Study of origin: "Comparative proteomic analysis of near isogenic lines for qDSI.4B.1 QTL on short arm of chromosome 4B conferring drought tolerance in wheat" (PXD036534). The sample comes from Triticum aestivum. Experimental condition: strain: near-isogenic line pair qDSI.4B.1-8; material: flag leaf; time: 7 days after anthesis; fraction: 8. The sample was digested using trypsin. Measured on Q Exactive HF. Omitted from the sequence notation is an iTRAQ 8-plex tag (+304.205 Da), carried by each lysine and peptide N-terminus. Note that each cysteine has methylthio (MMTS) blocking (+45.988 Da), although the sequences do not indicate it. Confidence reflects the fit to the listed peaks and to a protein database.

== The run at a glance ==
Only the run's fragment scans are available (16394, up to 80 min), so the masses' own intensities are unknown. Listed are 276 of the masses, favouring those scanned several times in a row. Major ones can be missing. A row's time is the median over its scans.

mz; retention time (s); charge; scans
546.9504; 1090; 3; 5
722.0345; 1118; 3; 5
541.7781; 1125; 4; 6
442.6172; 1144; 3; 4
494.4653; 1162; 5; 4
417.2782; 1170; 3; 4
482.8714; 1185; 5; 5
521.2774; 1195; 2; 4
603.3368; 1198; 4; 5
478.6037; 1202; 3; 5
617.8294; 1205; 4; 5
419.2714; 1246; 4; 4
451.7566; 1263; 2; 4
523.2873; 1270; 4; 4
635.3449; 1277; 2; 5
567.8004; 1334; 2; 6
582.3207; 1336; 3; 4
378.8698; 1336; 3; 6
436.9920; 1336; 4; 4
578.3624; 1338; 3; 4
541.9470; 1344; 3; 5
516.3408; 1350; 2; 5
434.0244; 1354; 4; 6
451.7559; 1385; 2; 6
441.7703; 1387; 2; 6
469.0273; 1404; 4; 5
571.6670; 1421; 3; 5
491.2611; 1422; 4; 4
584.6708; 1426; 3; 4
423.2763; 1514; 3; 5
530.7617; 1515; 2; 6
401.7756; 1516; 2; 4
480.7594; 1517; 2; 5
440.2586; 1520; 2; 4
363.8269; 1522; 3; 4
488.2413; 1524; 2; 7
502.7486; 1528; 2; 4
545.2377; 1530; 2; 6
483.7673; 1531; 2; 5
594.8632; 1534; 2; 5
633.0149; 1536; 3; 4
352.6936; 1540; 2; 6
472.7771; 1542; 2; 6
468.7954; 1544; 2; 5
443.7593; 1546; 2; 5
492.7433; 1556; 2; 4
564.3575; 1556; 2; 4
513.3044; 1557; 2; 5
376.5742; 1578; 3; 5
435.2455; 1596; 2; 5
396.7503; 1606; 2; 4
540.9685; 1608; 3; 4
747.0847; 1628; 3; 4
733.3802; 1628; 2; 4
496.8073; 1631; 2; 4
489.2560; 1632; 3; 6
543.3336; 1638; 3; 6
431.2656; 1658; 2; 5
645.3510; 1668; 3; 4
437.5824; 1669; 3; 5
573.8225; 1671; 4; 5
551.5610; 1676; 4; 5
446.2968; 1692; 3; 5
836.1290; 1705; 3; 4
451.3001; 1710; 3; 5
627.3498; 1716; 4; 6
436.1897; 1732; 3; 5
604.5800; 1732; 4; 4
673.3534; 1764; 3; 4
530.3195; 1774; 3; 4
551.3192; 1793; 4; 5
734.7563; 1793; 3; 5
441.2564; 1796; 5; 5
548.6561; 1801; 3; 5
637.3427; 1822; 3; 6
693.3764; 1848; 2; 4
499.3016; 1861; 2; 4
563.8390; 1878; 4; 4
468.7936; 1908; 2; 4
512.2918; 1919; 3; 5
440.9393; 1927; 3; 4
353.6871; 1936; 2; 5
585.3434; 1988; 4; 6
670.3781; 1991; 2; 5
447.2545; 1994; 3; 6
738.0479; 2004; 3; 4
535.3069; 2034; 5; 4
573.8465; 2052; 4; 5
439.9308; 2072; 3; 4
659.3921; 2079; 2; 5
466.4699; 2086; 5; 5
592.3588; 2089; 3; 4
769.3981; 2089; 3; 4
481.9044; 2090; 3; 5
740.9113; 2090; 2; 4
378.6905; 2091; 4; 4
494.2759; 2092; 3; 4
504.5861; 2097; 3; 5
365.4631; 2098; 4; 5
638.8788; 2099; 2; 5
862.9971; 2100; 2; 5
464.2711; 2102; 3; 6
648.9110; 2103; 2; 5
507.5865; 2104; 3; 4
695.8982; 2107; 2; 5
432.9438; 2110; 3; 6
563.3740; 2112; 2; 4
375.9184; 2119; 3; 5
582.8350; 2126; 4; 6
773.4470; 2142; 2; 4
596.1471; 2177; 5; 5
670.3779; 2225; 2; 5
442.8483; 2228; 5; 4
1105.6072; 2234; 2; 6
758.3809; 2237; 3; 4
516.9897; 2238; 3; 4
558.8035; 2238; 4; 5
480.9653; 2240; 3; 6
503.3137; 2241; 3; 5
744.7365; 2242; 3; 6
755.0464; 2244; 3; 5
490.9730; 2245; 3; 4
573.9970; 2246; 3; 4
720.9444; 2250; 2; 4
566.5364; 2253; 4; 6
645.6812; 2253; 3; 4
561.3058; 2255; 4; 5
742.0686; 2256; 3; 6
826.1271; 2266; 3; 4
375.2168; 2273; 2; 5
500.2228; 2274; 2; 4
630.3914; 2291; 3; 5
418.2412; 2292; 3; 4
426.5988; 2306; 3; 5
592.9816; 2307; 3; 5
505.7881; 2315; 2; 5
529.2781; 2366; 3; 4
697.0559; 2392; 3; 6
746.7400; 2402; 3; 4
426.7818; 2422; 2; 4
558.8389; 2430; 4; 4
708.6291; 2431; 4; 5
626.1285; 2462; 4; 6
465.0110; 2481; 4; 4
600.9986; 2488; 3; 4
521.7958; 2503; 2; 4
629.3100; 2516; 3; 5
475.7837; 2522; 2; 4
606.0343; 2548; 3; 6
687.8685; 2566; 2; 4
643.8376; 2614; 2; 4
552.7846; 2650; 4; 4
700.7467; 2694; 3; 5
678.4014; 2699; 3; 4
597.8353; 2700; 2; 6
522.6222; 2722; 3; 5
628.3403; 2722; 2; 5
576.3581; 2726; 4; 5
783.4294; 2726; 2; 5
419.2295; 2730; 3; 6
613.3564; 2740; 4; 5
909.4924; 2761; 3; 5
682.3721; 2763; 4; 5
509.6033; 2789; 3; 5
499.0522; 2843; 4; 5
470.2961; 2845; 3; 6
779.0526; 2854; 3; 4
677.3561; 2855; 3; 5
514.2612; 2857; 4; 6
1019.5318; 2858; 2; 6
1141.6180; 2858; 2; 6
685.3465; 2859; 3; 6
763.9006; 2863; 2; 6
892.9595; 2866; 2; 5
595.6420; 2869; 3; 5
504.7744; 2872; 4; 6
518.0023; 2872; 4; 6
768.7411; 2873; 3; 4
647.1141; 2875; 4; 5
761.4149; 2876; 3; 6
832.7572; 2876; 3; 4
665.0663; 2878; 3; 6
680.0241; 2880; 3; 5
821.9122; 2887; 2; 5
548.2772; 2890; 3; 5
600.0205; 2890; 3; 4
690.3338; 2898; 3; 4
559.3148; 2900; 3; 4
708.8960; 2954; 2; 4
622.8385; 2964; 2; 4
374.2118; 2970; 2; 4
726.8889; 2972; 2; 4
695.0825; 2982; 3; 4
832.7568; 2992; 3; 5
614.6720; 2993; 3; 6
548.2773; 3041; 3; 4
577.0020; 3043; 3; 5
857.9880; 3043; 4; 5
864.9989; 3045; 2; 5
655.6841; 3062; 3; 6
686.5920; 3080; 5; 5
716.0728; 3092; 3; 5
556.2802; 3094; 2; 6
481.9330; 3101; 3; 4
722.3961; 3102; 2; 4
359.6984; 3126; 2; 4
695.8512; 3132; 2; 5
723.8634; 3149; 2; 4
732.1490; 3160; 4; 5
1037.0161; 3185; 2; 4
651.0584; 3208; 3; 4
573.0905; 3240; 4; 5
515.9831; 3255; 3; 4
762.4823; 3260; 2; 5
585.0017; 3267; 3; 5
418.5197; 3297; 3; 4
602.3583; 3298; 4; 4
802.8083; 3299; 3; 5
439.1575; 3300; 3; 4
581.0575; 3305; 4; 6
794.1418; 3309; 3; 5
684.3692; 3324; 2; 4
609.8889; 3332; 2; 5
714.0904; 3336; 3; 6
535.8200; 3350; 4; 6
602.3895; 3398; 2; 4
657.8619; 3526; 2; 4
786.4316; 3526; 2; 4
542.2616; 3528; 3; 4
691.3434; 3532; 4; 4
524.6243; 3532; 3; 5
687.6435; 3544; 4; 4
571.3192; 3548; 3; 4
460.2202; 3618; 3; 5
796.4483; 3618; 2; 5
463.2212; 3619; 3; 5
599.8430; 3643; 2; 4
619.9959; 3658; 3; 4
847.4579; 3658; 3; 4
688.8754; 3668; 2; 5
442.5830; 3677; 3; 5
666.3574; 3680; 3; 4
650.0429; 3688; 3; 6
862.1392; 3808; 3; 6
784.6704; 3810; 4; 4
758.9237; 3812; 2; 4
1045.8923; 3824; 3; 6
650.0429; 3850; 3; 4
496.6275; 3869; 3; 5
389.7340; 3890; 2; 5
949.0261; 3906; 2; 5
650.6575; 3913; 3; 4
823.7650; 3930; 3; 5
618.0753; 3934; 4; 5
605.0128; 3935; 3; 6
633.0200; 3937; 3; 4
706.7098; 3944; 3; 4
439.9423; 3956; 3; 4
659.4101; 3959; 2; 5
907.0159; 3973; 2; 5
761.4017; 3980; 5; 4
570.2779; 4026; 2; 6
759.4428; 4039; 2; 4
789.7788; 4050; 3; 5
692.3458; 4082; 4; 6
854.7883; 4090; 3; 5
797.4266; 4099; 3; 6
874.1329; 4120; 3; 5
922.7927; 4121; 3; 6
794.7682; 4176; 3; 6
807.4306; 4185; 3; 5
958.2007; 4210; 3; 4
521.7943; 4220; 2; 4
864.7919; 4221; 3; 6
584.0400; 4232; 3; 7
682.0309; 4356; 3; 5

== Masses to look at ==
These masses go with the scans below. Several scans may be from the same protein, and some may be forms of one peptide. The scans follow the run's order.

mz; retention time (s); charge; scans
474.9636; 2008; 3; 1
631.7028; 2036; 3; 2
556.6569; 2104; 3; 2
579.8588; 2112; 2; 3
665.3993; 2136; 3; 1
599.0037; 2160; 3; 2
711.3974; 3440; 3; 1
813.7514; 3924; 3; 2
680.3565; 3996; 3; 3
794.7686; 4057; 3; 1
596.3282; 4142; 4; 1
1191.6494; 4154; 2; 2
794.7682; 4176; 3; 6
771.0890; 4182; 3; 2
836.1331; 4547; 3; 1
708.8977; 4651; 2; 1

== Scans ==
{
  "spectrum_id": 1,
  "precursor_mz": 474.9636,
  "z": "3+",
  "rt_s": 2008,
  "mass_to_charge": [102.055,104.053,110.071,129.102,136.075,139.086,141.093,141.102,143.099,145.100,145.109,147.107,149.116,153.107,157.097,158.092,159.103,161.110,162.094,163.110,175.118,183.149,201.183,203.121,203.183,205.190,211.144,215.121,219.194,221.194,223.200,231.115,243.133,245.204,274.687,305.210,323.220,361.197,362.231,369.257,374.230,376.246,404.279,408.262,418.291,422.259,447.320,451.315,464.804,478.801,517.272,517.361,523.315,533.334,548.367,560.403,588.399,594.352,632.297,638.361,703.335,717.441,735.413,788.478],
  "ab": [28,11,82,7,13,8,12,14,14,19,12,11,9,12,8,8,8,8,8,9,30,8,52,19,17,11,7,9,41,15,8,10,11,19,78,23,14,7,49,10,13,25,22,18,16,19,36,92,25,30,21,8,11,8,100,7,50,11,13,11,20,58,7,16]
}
Rank 1: GLLEASPK [99%]
Assignments:
451.315 y(1)
548.367 y(2)
274.687 y(2)^2
362.231 b(1)
588.399 b(3)
717.441 b(4)
788.478 b(5)
447.320 a(2)
560.403 a(3)
102.055 imm(E)
305.210 cleaved tag

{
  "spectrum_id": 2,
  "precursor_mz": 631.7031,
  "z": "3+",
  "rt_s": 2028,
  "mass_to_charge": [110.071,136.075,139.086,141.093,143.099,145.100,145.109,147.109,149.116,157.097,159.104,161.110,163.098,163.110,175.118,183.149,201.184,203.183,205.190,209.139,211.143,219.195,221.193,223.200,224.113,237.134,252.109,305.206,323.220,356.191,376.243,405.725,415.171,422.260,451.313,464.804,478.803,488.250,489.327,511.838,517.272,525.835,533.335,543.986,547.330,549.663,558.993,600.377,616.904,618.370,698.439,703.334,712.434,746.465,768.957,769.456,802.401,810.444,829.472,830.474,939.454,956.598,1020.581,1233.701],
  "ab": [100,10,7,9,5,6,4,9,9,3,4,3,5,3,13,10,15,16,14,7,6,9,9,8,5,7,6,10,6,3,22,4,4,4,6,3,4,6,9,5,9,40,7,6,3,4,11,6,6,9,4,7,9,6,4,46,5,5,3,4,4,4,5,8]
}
Rank 1: AIEKPIYNHVT [90%]
Assignments:
356.191 y(3)
376.243 b(1)
489.327 b(2)
618.370 b(3)
525.835 b(4)^2
712.434 b(7)^2
769.456 b(8)^2
829.472 b(9)-NH3^2
183.149 internal-PI-CO
209.139 internal-HV-CO
211.143 internal-PI
237.134 internal-HV
415.171 internal-YNH
110.071 imm(H)
136.075 imm(Y)

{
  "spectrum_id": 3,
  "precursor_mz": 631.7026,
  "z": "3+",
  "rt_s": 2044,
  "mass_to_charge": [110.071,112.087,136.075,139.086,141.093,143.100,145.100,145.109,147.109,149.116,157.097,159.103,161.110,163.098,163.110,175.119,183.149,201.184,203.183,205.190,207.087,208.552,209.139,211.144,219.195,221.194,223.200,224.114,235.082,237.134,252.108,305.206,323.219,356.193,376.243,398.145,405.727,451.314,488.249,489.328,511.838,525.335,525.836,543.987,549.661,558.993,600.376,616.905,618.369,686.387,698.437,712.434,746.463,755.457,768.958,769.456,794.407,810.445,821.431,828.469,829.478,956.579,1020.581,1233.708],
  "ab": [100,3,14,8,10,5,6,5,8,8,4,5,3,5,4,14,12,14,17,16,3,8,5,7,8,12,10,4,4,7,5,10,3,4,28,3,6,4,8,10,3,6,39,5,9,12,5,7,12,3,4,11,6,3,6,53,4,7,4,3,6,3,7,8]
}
The same precursor as scan 2 and at about the same time. The peaks in common include scan 2's b(1), b(2), b(3), b(4)^2, b(7)^2, b(8)^2 and y(3).
Rank 1: AIEKPIYNHVT [90%]
Assignments:
356.193 y(3)
376.243 b(1)
489.328 b(2)
618.369 b(3)
525.836 b(4)^2
712.434 b(7)^2
769.456 b(8)^2
829.478 b(9)-NH3^2
183.149 internal-PI-CO
209.139 internal-HV-CO
211.144 internal-PI
237.134 internal-HV
252.108 internal-NH
110.071 imm(H)
136.075 imm(Y)
305.206 cleaved tag

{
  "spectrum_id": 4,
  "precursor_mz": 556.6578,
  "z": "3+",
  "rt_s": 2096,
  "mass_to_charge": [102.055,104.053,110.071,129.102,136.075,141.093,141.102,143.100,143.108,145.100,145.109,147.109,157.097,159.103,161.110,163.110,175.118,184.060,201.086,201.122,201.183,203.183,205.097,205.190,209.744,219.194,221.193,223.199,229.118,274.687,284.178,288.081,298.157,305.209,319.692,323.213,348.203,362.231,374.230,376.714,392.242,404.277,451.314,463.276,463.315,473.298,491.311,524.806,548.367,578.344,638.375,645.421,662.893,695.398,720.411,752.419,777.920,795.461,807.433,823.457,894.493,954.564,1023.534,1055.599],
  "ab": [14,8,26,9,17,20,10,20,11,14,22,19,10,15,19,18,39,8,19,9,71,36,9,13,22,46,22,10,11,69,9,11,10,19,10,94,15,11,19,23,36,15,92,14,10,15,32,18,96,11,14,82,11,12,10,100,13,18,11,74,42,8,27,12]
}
Rank 1: SVFGGAAEPPK [99%]
Assignments:
451.314 y(1)
548.367 y(2)
274.687 y(2)^2
645.421 y(3)
323.213 y(3)^2
392.242 b(1)
491.311 b(2)
638.375 b(3)
695.398 b(4)
752.419 b(5)
823.457 b(6)
894.493 b(7)
1023.534 b(8)
473.298 b(2)-H2O
463.315 a(2)
795.461 a(6)
201.086 internal-AE
205.097 internal-FG
102.055 imm(E)
305.209 cleaved tag

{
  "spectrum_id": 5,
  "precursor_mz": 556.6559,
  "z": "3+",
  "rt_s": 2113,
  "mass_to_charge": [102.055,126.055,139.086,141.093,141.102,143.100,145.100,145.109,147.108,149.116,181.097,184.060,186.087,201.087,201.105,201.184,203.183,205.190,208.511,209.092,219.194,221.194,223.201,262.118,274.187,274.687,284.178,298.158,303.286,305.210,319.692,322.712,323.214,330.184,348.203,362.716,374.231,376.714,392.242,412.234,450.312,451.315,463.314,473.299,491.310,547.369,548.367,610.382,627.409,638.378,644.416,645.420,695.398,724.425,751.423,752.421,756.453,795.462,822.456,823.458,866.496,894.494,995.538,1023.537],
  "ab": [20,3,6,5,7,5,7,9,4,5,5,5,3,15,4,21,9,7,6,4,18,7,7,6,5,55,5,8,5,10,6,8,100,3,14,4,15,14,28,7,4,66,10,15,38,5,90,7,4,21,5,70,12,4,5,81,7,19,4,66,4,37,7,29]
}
The same precursor as scan 4 and at about the same time. Recurring here: that scan's b(6), b(7), b(8), y(1), y(2), y(2)^2, y(3) and y(3)^2.
Rank 1: SVFGGAAEPPK [99%]
Assignments:
451.315 y(1)
548.367 y(2)
274.687 y(2)^2
645.420 y(3)
323.214 y(3)^2
392.242 b(1)
491.310 b(2)
638.378 b(3)
695.398 b(4)
752.421 b(5)
823.458 b(6)
894.494 b(7)
1023.537 b(8)
627.409 y(3)-H2O
756.453 y(4)-H2O
473.299 b(2)-H2O
463.314 a(2)
610.382 a(3)
724.425 a(5)
795.462 a(6)
866.496 a(7)
995.538 a(8)
186.087 internal-GGA
201.087 internal-AE
262.118 internal-FGG
102.055 imm(E)
305.210 cleaved tag

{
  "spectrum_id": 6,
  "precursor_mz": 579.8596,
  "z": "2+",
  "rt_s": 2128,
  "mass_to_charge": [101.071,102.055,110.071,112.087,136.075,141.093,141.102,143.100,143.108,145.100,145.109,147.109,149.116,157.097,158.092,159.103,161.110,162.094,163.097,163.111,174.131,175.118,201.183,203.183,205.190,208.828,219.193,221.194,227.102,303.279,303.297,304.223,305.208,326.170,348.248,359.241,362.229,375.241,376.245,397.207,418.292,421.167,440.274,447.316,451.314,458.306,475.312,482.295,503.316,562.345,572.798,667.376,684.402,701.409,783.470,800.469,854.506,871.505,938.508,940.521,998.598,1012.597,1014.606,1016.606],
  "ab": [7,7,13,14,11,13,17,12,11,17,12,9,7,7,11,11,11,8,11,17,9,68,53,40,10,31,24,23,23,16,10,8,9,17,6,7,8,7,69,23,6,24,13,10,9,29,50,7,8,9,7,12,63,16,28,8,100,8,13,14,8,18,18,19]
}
Rank 1: LGPEVLAR [30%] or LGEPVLAR [5%]
Assignments (first sequence):
175.118 y(1)
359.241 y(3)
458.306 y(4)
684.402 y(6)
418.292 b(1)
475.312 b(2)
701.409 b(4)
800.469 b(5)
158.092 y(1)-NH3
667.376 y(6)-NH3
447.316 a(2)
326.170 internal-PEV
102.055 imm(E)
112.087 imm(R-NH3)

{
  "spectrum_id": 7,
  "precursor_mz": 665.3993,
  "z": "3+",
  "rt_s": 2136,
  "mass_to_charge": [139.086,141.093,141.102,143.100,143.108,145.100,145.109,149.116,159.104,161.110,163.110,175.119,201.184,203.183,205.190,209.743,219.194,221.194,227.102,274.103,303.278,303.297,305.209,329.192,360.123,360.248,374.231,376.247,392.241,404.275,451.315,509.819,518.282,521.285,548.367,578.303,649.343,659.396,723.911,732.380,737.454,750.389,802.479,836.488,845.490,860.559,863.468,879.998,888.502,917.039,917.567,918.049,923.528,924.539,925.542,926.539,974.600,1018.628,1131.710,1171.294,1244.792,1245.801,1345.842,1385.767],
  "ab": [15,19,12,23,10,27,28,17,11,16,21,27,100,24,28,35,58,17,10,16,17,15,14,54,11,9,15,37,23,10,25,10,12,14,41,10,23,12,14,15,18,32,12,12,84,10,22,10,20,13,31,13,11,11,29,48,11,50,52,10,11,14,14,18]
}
Rank 1: SEGATILTGGVRPK [99%]
Assignments:
451.315 y(1)
548.367 y(2)
860.559 y(5)
1018.628 y(7)
509.819 y(7)^2
1131.710 y(8)
1244.792 y(9)
1345.842 y(10)
737.454 y(12)^2
392.241 b(1)
521.285 b(2)
578.303 b(3)
649.343 b(4)
750.389 b(5)
863.468 b(6)
723.911 b(12)^2
732.380 b(5)-H2O
659.396 precursor-H2O^3
305.209 cleaved tag
1245.801 y(9) iso1

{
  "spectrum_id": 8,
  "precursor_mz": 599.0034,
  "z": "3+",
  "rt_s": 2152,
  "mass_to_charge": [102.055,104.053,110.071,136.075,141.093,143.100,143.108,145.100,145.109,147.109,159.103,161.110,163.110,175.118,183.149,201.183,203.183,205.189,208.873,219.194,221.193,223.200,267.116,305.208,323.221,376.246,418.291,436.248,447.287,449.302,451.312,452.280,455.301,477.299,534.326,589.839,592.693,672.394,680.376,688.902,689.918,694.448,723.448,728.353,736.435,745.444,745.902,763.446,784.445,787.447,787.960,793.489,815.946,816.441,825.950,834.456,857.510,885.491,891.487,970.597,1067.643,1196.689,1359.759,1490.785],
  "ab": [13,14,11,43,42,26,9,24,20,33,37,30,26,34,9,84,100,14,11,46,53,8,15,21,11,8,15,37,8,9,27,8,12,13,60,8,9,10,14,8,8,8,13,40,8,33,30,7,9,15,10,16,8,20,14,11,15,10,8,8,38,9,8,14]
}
Rank 1: MYEPLYSKR [99%]
Assignments:
175.118 y(1)
694.448 y(3)
857.510 y(4)
970.597 y(5)
1067.643 y(6)
534.326 y(6)^2
1196.689 y(7)
1359.759 y(8)
680.376 y(8)^2
436.248 b(1)
728.353 b(3)
589.839 y(7)-H2O^2
102.055 imm(E)
104.053 imm(M)
136.075 imm(Y)

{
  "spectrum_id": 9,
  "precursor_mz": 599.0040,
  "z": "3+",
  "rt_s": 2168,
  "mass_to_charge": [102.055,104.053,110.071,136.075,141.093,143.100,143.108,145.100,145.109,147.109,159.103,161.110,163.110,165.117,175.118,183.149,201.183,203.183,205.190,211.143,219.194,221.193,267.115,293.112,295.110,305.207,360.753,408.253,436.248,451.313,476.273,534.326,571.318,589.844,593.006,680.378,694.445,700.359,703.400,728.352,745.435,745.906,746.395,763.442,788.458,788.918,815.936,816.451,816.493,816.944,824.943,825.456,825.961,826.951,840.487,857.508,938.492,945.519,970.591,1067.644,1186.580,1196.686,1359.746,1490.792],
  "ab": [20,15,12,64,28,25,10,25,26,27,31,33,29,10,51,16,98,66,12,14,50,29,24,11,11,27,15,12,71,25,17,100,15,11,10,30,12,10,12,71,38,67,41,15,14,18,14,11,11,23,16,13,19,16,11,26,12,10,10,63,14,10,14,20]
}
The same precursor as scan 8 and at about the same time. Shared peaks include scan 8's y(3), y(4), y(5), y(6), y(6)^2, y(7), y(8) and y(8)^2.
Rank 1: MYEPLYSKR [99%]
Assignments:
175.118 y(1)
694.445 y(3)
857.508 y(4)
970.591 y(5)
1067.644 y(6)
534.326 y(6)^2
1196.686 y(7)
1359.746 y(8)
680.378 y(8)^2
436.248 b(1)
728.352 b(3)
938.492 b(5)
840.487 y(4)-NH3
589.844 y(7)-H2O^2
408.253 a(1)
571.318 a(2)
700.359 a(3)
102.055 imm(E)
104.053 imm(M)
136.075 imm(Y)

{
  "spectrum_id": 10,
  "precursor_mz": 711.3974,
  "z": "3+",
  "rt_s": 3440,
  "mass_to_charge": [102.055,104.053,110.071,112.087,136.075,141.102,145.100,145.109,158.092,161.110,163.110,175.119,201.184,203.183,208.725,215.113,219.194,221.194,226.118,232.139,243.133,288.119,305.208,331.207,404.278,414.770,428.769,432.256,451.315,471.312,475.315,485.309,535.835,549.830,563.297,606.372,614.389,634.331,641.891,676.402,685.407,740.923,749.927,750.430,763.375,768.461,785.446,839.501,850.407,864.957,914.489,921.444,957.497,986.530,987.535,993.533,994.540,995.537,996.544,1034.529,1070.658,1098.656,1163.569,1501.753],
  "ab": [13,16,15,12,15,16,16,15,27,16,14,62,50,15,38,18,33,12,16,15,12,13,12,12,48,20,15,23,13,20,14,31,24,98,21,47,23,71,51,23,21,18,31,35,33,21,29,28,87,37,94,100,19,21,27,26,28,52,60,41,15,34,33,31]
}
Rank 1: VARPGAIEIASEAMTVGR [99%]
Assignments:
175.119 y(1)
232.139 y(2)
331.207 y(3)
432.256 y(4)
563.297 y(5)
634.331 y(6)
763.375 y(7)
850.407 y(8)
921.444 y(9)
1034.529 y(10)
1163.569 y(11)
1501.753 y(15)
864.957 y(17)^2
404.278 b(1)
475.315 b(2)
428.769 b(6)^2
485.309 b(7)^2
1098.656 b(8)
549.830 b(8)^2
606.372 b(9)^2
641.891 b(10)^2
685.407 b(11)^2
749.927 b(12)^2
785.446 b(13)^2
158.092 y(1)-NH3
215.113 y(2)-NH3
614.389 b(3)-NH3
768.461 b(5)-NH3
839.501 b(6)-NH3
676.402 b(11)-H2O^2
740.923 b(12)-H2O^2
1070.658 a(8)
226.118 internal-PGA
243.133 internal-IE
288.119 internal-ASE
102.055 imm(E)
104.053 imm(M)
112.087 imm(R-NH3)
750.430 b(12)^2 iso1

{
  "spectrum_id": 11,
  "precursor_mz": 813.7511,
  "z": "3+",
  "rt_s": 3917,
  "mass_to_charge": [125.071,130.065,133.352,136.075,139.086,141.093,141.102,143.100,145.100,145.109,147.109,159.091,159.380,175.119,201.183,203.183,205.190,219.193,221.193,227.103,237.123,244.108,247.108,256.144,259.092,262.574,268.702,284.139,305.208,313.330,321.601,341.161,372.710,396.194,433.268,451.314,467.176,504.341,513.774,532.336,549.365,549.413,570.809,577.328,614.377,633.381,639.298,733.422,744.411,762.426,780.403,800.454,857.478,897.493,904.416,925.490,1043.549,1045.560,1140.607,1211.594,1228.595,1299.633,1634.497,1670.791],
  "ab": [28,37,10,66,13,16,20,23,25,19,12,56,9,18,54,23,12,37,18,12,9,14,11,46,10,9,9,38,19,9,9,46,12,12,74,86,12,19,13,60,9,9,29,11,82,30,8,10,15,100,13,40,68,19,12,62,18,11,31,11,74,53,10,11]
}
Rank 1: QVTEYTSDAPWGWYK [99%]
Assignments:
451.314 y(1)
614.377 y(2)
800.454 y(3)
857.478 y(4)
1043.549 y(5)
1140.607 y(6)
570.809 y(6)^2
433.268 b(1)
532.336 b(2)
633.381 b(3)
762.426 b(4)
925.490 b(5)
1228.595 b(8)
1299.633 b(9)
513.774 y(5)-NH3^2
744.411 b(4)-H2O
504.341 a(2)
897.493 a(5)
244.108 internal-WG
256.144 internal-PW-CO
284.139 internal-PW
341.161 internal-PWG
467.176 internal-YTSD
136.075 imm(Y)
159.091 imm(W)
305.208 cleaved tag

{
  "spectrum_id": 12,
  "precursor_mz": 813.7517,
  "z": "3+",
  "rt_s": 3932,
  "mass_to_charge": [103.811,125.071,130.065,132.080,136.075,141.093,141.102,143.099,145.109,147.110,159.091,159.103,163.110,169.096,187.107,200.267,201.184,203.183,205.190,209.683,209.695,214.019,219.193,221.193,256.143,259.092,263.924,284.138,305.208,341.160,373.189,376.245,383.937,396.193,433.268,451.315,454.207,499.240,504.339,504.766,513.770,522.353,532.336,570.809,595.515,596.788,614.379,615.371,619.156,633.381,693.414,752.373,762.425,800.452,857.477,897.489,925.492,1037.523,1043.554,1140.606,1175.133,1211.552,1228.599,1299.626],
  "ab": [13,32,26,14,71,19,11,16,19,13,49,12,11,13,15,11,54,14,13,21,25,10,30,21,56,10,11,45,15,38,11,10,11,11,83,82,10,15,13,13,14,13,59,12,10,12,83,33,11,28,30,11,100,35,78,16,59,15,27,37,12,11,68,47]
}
The same precursor as scan 11 and at about the same time. Shared peaks include scan 11's b(9), y(1), y(2), y(3), y(4), y(5), y(6) and y(6)^2.
Rank 1: QVTEYTSDAPWGWYK [99%]
Assignments:
451.315 y(1)
614.379 y(2)
800.452 y(3)
857.477 y(4)
1043.554 y(5)
1140.606 y(6)
570.809 y(6)^2
433.268 b(1)
532.336 b(2)
633.381 b(3)
762.425 b(4)
925.492 b(5)
1228.599 b(8)
1299.626 b(9)
513.770 y(5)-NH3^2
615.371 b(3)-H2O
1211.552 b(8)-NH3
504.339 a(2)
897.489 a(5)
141.102 internal-AP-CO
169.096 internal-AP
256.143 internal-PW-CO
284.138 internal-PW
341.160 internal-PWG
136.075 imm(Y)
159.091 imm(W)
305.208 cleaved tag

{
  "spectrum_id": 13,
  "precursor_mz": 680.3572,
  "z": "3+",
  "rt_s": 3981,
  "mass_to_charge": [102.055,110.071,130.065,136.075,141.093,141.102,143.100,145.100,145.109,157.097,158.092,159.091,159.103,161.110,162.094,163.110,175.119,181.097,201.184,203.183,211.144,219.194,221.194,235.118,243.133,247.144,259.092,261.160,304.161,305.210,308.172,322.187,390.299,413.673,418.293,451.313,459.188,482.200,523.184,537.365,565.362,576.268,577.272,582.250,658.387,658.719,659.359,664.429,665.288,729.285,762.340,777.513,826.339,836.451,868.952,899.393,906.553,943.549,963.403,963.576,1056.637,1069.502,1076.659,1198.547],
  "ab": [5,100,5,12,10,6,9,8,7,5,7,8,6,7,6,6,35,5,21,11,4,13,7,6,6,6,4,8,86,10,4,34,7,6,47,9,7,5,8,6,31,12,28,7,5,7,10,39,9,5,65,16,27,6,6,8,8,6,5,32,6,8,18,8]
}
Rank 1: IFVIEGLHPM[Oxidation]YDER [99%]
Assignments:
175.119 y(1)
304.161 y(2)
582.250 y(4)
729.285 y(5)
826.339 y(6)
413.673 y(6)^2
963.403 y(7)
482.200 y(7)^2
418.293 b(1)
565.362 b(2)
664.429 b(3)
777.513 b(4)
906.553 b(5)
963.576 b(6)
1076.659 b(7)
158.092 y(1)-NH3
665.288 y(5)-CH4SO
762.340 y(6)-CH4SO
899.393 y(7)-CH4SO
1069.502 y(9)-CH4SO
1198.547 y(10)-CH4SO
390.299 a(1)
537.365 a(2)
235.118 internal-HP
243.133 internal-IE
247.144 internal-FV
308.172 internal-GLH
523.184 internal-PM[Oxidation]YD
102.055 imm(E)
110.071 imm(H)
136.075 imm(Y)
305.210 cleaved tag

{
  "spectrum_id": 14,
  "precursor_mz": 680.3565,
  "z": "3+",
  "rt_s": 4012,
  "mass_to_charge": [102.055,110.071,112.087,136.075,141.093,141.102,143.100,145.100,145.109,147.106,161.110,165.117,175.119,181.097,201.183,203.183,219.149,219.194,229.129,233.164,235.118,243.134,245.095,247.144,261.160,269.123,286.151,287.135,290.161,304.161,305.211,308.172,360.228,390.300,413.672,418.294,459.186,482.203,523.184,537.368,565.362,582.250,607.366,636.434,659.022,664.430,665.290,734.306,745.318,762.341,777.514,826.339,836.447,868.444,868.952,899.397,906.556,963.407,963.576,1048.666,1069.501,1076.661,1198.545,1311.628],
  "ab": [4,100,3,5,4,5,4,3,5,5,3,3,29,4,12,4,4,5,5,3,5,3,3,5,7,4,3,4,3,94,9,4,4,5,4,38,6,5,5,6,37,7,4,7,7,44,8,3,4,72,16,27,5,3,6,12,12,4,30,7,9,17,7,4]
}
Same precursor as scan 13. Shared peaks include scan 13's b(7), y(1), y(2), y(4), y(6), y(6)^2, y(7) and y(7)^2.
Rank 1: IFVIEGLHPM[Oxidation]YDER [99%]
Assignments:
175.119 y(1)
304.161 y(2)
582.250 y(4)
826.339 y(6)
413.672 y(6)^2
963.407 y(7)
482.203 y(7)^2
418.294 b(1)
565.362 b(2)
664.430 b(3)
777.514 b(4)
906.556 b(5)
963.576 b(6)
1076.661 b(7)
607.366 b(8)^2
868.444 b(12)^2
286.151 y(2)-H2O
287.135 y(2)-NH3
665.290 y(5)-CH4SO
762.341 y(6)-CH4SO
899.397 y(7)-CH4SO
1069.501 y(9)-CH4SO
1198.545 y(10)-CH4SO
1311.628 y(11)-CH4SO
390.300 a(1)
537.368 a(2)
636.434 a(3)
1048.666 a(7)
659.022 precursor-CH4SO^3
219.149 internal-FV-CO
235.118 internal-HP
243.134 internal-IE
245.095 internal-PM[Oxidation]
247.144 internal-FV
308.172 internal-GLH
360.228 internal-FVI
523.184 internal-PM[Oxidation]YD
102.055 imm(E)
110.071 imm(H)
112.087 imm(R-NH3)
136.075 imm(Y)
305.211 cleaved tag
868.952 b(12)^2 iso1

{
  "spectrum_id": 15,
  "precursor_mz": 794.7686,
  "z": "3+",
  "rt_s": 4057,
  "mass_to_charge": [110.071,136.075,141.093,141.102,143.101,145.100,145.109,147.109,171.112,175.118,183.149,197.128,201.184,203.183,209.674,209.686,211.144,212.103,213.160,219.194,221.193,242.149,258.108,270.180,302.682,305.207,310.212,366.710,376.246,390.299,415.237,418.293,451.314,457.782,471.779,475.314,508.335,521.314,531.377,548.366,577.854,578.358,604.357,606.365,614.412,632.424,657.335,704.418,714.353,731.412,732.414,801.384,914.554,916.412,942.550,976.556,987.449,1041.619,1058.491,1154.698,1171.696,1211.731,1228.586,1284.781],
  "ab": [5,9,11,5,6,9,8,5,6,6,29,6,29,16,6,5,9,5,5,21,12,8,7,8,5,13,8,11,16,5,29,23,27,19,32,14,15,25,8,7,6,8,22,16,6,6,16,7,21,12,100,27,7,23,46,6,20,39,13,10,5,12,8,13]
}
Rank 1: AVEQPIVIGLAADSGCGK [99%]
Assignments:
451.314 y(1)
508.335 y(2)
657.335 y(3)
714.353 y(4)
801.384 y(5)
916.412 y(6)
987.449 y(7)
1058.491 y(8)
1228.586 y(10)
376.246 b(1)
475.314 b(2)
604.357 b(3)
732.414 b(4)
942.550 b(6)
1041.619 b(7)
1154.698 b(8)
1211.731 b(9)
704.418 a(4)
914.554 a(6)
171.112 internal-IG
183.149 internal-PI-CO
211.144 internal-PI
213.160 internal-IV
242.149 internal-GLA
258.108 internal-EQ
270.180 internal-VIG
310.212 internal-PIV

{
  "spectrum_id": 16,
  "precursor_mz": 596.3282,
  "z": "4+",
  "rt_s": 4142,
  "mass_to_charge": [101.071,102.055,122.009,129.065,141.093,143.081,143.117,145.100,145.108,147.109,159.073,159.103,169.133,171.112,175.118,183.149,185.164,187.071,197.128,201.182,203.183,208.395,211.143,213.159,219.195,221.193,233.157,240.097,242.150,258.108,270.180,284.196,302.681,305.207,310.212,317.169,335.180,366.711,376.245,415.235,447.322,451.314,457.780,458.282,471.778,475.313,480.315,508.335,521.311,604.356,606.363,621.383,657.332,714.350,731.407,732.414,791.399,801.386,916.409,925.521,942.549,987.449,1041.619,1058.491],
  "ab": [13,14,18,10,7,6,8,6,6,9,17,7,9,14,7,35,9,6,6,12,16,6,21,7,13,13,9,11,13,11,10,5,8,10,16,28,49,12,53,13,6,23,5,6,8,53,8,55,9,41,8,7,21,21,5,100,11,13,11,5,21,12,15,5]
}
The same neutral mass as scan 15, in a different charge state. The peaks in common include that scan's y(1), y(2), y(3), y(4), y(5), y(6), y(7) and y(8).
Rank 1: AVEQPIVIGLAADSGCGK [99%]
Assignments:
451.314 y(1)
508.335 y(2)
657.332 y(3)
714.350 y(4)
801.386 y(5)
916.409 y(6)
987.449 y(7)
1058.491 y(8)
376.245 b(1)
475.313 b(2)
604.356 b(3)
732.414 b(4)
942.549 b(6)
1041.619 b(7)
925.521 b(6)-NH3
447.322 a(2)
143.081 internal-AA
143.117 internal-IG-CO
171.112 internal-IG
183.149 internal-PI-CO
185.164 internal-IV-CO
187.071 internal-AD
211.143 internal-PI
213.159 internal-IV
240.097 internal-EQ-H2O
242.150 internal-GLA
258.108 internal-EQ
270.180 internal-VIG
284.196 internal-IGL
310.212 internal-PIV
480.315 internal-PIVIG
101.071 imm(Q)
102.055 imm(E)

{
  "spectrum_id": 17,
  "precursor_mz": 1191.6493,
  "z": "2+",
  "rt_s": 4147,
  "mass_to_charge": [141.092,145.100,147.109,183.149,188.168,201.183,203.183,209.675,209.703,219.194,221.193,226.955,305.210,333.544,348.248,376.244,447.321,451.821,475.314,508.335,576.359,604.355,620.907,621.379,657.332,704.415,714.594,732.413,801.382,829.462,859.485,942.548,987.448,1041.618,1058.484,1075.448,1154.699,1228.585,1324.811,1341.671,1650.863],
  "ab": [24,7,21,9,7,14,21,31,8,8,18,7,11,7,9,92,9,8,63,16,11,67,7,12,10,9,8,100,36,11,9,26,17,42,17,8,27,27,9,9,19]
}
The same neutral mass as scan 15, in a different charge state. The peaks in common include that scan's b(7), b(8), y(2), y(3), y(5), y(7), y(8) and y(10).
Rank 1: AVEQPIVIGLAADSGCGK [99%]
Assignments:
508.335 y(2)
657.332 y(3)
801.382 y(5)
987.448 y(7)
1058.484 y(8)
1228.585 y(10)
1341.671 y(11)
1650.863 y(14)
376.244 b(1)
475.314 b(2)
604.355 b(3)
732.413 b(4)
829.462 b(5)
942.548 b(6)
1041.618 b(7)
1154.699 b(8)
1324.811 b(10)
348.248 a(1)
447.321 a(2)
576.359 a(3)
704.415 a(4)
305.210 cleaved tag

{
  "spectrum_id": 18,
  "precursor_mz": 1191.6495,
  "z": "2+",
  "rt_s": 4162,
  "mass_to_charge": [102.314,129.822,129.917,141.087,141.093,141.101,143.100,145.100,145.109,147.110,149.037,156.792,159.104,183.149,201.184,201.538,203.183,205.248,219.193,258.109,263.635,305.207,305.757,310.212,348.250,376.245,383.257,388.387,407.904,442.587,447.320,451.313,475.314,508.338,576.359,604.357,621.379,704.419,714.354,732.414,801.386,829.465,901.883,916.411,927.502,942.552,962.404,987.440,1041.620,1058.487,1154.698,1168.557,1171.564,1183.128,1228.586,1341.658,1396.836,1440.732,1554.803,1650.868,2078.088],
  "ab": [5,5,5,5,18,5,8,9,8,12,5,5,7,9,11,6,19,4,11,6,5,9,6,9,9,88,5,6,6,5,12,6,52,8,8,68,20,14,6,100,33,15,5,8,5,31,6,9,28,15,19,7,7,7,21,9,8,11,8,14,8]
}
The same precursor as scan 17 and at about the same time. The peaks in common include scan 17's b(8), y(2), y(5), y(7), y(8), y(10), y(11) and y(14).
Rank 1: AVEQPIVIGLAADSGCGK [99%]
Assignments:
451.313 y(1)
508.338 y(2)
714.354 y(4)
801.386 y(5)
916.411 y(6)
987.440 y(7)
1058.487 y(8)
1171.564 y(9)
1228.586 y(10)
1341.658 y(11)
1440.732 y(12)
1650.868 y(14)
376.245 b(1)
475.314 b(2)
604.357 b(3)
732.414 b(4)
829.465 b(5)
942.552 b(6)
1041.620 b(7)
1154.698 b(8)
348.250 a(1)
447.320 a(2)
576.359 a(3)
704.419 a(4)
1183.128 precursor-NH3^2
258.109 internal-EQ
310.212 internal-PIV

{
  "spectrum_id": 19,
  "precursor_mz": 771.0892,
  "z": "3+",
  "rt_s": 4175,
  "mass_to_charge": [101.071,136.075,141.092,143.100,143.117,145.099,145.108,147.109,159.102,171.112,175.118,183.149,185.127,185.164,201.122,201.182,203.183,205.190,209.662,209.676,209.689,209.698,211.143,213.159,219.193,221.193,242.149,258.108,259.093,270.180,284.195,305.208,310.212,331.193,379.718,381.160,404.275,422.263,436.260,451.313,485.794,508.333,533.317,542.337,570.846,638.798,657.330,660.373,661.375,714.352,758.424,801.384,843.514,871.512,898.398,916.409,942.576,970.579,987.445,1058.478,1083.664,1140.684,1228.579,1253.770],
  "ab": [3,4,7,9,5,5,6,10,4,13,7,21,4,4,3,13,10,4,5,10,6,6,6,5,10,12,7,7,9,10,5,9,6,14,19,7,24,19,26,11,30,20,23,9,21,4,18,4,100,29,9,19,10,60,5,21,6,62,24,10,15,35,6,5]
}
Relative to scan 16, this peptide measures about 71.04 Da lighter. Shared peaks include scan 16's y(1), y(2), y(3), y(4), y(5), y(6), y(7) and y(8). Moved by the same mass: scan 16's b(2) to 404.275 (b(1) here), b(3) to 533.317 (b(2) here), b(4) to 661.375 (b(3) here), b(6) to 871.512 (b(5) here), b(7) to 970.579 (b(6) here).
Rank 1: VEQPIVIGLAADSGCGK [99%]
Assignments:
451.313 y(1)
508.333 y(2)
657.330 y(3)
714.352 y(4)
801.384 y(5)
916.409 y(6)
987.445 y(7)
1058.478 y(8)
1228.579 y(10)
404.275 b(1)
533.317 b(2)
661.375 b(3)
758.424 b(4)
871.512 b(5)
970.579 b(6)
1083.664 b(7)
1140.684 b(8)
1253.770 b(9)
898.398 y(6)-H2O
843.514 a(5)
143.117 internal-IG-CO
171.112 internal-IG
183.149 internal-PI-CO
185.127 internal-LA
185.164 internal-IV-CO
211.143 internal-PI
213.159 internal-IV
242.149 internal-GLA
258.108 internal-EQ
270.180 internal-VIG
284.195 internal-IGL
310.212 internal-PIV
101.071 imm(Q)
305.208 cleaved tag

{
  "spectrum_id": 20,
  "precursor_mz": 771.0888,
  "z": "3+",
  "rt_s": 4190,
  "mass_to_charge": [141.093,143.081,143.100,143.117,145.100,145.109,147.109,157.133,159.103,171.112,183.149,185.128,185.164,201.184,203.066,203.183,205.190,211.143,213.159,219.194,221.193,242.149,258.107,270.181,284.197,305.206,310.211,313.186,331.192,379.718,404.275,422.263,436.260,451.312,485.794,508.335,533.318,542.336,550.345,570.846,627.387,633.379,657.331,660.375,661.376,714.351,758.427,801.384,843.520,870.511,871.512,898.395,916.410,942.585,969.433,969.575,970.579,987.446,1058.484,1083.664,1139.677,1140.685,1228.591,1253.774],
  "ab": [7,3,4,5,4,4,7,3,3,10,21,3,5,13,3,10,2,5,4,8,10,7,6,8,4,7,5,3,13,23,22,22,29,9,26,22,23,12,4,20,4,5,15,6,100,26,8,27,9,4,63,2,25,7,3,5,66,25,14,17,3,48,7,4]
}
Same precursor as scan 19 and at about the same time. Recurring here: scan 19's y(2), y(3), y(4), y(5), y(6), y(7), y(8) and y(10).
Rank 1: VEQPIVIGLAADSGCGK [99%]
Assignments:
451.312 y(1)
508.335 y(2)
657.331 y(3)
714.351 y(4)
801.384 y(5)
916.410 y(6)
987.446 y(7)
1058.484 y(8)
1228.591 y(10)
404.275 b(1)
533.318 b(2)
661.376 b(3)
758.427 b(4)
871.512 b(5)
970.579 b(6)
1083.664 b(7)
1140.685 b(8)
1253.774 b(9)
898.395 y(6)-H2O
969.433 y(7)-H2O
633.379 a(3)
843.520 a(5)
942.585 a(6)
143.081 internal-AA
143.117 internal-IG-CO
157.133 internal-LA-CO
171.112 internal-IG
183.149 internal-PI-CO
185.128 internal-LA
185.164 internal-IV-CO
203.066 internal-DS
211.143 internal-PI
213.159 internal-IV
242.149 internal-GLA
258.107 internal-EQ
270.181 internal-VIG
284.197 internal-IGL
310.211 internal-PIV
313.186 internal-GLAA

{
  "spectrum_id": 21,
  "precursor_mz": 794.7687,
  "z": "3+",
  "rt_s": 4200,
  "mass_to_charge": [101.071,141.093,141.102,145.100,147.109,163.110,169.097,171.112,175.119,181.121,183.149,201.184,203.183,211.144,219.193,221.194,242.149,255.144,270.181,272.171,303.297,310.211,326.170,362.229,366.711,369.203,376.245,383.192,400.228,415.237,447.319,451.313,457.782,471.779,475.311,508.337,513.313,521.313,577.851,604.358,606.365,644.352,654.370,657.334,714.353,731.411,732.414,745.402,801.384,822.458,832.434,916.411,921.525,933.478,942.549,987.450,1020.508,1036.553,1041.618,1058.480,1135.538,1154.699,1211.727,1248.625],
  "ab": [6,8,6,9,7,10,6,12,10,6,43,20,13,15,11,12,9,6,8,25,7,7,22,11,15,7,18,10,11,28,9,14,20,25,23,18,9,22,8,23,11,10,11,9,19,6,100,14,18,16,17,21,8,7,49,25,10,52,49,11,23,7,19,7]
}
Same neutral mass as scan 18, at another charge. Recurring here: that scan's b(8), y(1), y(2), y(4), y(5), y(6), y(7) and y(8).
Rank 1: AVEQPIVIGLAADSGCGK [99%]
Assignments:
451.313 y(1)
508.337 y(2)
657.334 y(3)
714.353 y(4)
801.384 y(5)
916.411 y(6)
987.450 y(7)
1058.480 y(8)
376.245 b(1)
475.311 b(2)
604.358 b(3)
732.414 b(4)
942.549 b(6)
1041.618 b(7)
1154.699 b(8)
1211.727 b(9)
447.319 a(2)
171.112 internal-IG
183.149 internal-PI-CO
211.144 internal-PI
242.149 internal-GLA
270.181 internal-VIG
310.211 internal-PIV
101.071 imm(Q)

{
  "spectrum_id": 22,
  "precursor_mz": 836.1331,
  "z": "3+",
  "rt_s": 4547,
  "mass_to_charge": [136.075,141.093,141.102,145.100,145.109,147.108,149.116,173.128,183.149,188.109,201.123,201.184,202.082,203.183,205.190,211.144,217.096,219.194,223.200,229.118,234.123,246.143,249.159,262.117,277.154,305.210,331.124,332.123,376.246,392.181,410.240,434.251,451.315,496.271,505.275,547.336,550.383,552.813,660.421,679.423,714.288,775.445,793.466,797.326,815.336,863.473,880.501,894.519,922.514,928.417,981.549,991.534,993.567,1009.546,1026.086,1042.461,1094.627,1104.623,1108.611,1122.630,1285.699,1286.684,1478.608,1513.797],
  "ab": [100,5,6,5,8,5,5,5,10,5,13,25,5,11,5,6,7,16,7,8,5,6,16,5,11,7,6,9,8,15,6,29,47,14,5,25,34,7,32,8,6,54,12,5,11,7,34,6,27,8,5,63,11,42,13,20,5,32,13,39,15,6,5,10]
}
Rank 1: ELLDFSIYLDISNEVK [99%]
Assignments:
451.315 y(1)
550.383 y(2)
679.423 y(3)
793.466 y(4)
880.501 y(5)
1108.611 y(7)
434.251 b(1)
547.336 b(2)
660.421 b(3)
775.445 b(4)
922.514 b(5)
1009.546 b(6)
1122.630 b(7)
1285.699 b(8)
1513.797 b(10)
863.473 y(5)-NH3
991.534 b(6)-H2O
1104.623 b(7)-H2O
894.519 a(5)
981.549 a(6)
1094.627 a(7)
173.128 internal-SI-CO
201.123 internal-SI
202.082 internal-SN
229.118 internal-LD
249.159 internal-IY-CO
277.154 internal-IY
331.124 internal-SNE
392.181 internal-YLD
136.075 imm(Y)
305.210 cleaved tag

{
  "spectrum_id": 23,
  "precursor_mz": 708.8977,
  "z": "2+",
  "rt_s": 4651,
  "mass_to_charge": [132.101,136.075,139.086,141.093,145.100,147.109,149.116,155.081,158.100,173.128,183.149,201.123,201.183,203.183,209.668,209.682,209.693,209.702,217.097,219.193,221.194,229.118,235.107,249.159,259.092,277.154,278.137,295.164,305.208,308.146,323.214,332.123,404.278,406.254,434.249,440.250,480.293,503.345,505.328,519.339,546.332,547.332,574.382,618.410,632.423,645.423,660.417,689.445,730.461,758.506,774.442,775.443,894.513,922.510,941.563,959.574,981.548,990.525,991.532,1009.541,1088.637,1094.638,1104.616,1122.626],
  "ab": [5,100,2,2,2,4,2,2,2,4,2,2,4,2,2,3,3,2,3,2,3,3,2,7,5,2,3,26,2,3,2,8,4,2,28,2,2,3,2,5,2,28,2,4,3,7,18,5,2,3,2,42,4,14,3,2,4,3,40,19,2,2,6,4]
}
Relative to scan 22, this peptide measures about 1089.60 Da lighter. Shared peaks include that scan's b(1), b(2), b(3), b(4), b(5), b(6) and b(7).
Rank 1: ELLDFSIYL [99%]
Assignments:
132.101 y(1)
295.164 y(2)
434.249 b(1)
547.332 b(2)
660.417 b(3)
775.443 b(4)
922.510 b(5)
1009.541 b(6)
1122.626 b(7)
277.154 y(2)-H2O
991.532 b(6)-H2O
1104.616 b(7)-H2O
406.254 a(1)
519.339 a(2)
632.423 a(3)
894.513 a(5)
981.548 a(6)
173.128 internal-SI-CO
201.123 internal-SI
217.097 internal-FS-H2O
229.118 internal-LD
235.107 internal-FS
136.075 imm(Y)
305.208 cleaved tag

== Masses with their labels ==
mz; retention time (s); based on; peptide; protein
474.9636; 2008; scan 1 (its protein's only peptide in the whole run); GLLEASPK; Fungal lipase-type domain-containing protein (A0A3B6CEJ1) (rests on one peptide)
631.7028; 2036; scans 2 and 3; AIEKPIYNHVT; Phosphoribulokinase, chloroplastic (P26302)
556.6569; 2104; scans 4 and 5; SVFGGAAEPPK; Phosphoribulokinase, chloroplastic (P26302)
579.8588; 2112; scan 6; LGPEVLAR (only a guess); -
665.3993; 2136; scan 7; SEGATILTGGVRPK; betaine-aldehyde dehydrogenase (A0A9R1MWC7)
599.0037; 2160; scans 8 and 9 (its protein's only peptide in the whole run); MYEPLYSKR; Nucleosome assembly protein (A0A3B5Y5G6) (rests on one peptide)
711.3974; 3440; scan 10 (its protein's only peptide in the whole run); VARPGAIEIASEAMTVGR; Uncharacterized protein (A0A3B6JI43) (rests on one peptide)
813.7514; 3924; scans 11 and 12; QVTEYTSDAPWGWYK; betaine-aldehyde dehydrogenase (A0A9R1MWC7)
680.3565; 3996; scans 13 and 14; IFVIEGLHPM[Oxidation]YDER; Phosphoribulokinase, chloroplastic (P26302)
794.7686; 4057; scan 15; AVEQPIVIGLAADSGCGK; Phosphoribulokinase, chloroplastic (P26302)
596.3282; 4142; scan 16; AVEQPIVIGLAADSGCGK; Phosphoribulokinase, chloroplastic (P26302)
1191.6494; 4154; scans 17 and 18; AVEQPIVIGLAADSGCGK; Phosphoribulokinase, chloroplastic (P26302)
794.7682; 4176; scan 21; AVEQPIVIGLAADSGCGK; Phosphoribulokinase, chloroplastic (P26302)
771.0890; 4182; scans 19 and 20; VEQPIVIGLAADSGCGK; Phosphoribulokinase, chloroplastic (P26302)
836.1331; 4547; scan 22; ELLDFSIYLDISNEVK; Phosphoribulokinase, chloroplastic (P26302)
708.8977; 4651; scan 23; ELLDFSIYL; Phosphoribulokinase, chloroplastic (P26302)

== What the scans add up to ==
- Scans 2, 3, 4, 5, 13, 14, 15, 16, 17, 18, 19, 20, 21, 22 and 23: 7 peptides of Phosphoribulokinase, chloroplastic (P26302). These scans cover residues 54-71, 80-90, 150-160, 174-187 and 190-205 of its 404 residues.
- Scans 7, 11 and 12: 2 peptides of betaine-aldehyde dehydrogenase (CFC21_094390, A0A9R1MWC7). These scans cover residues 355-368 and 485-499 of its 503 residues.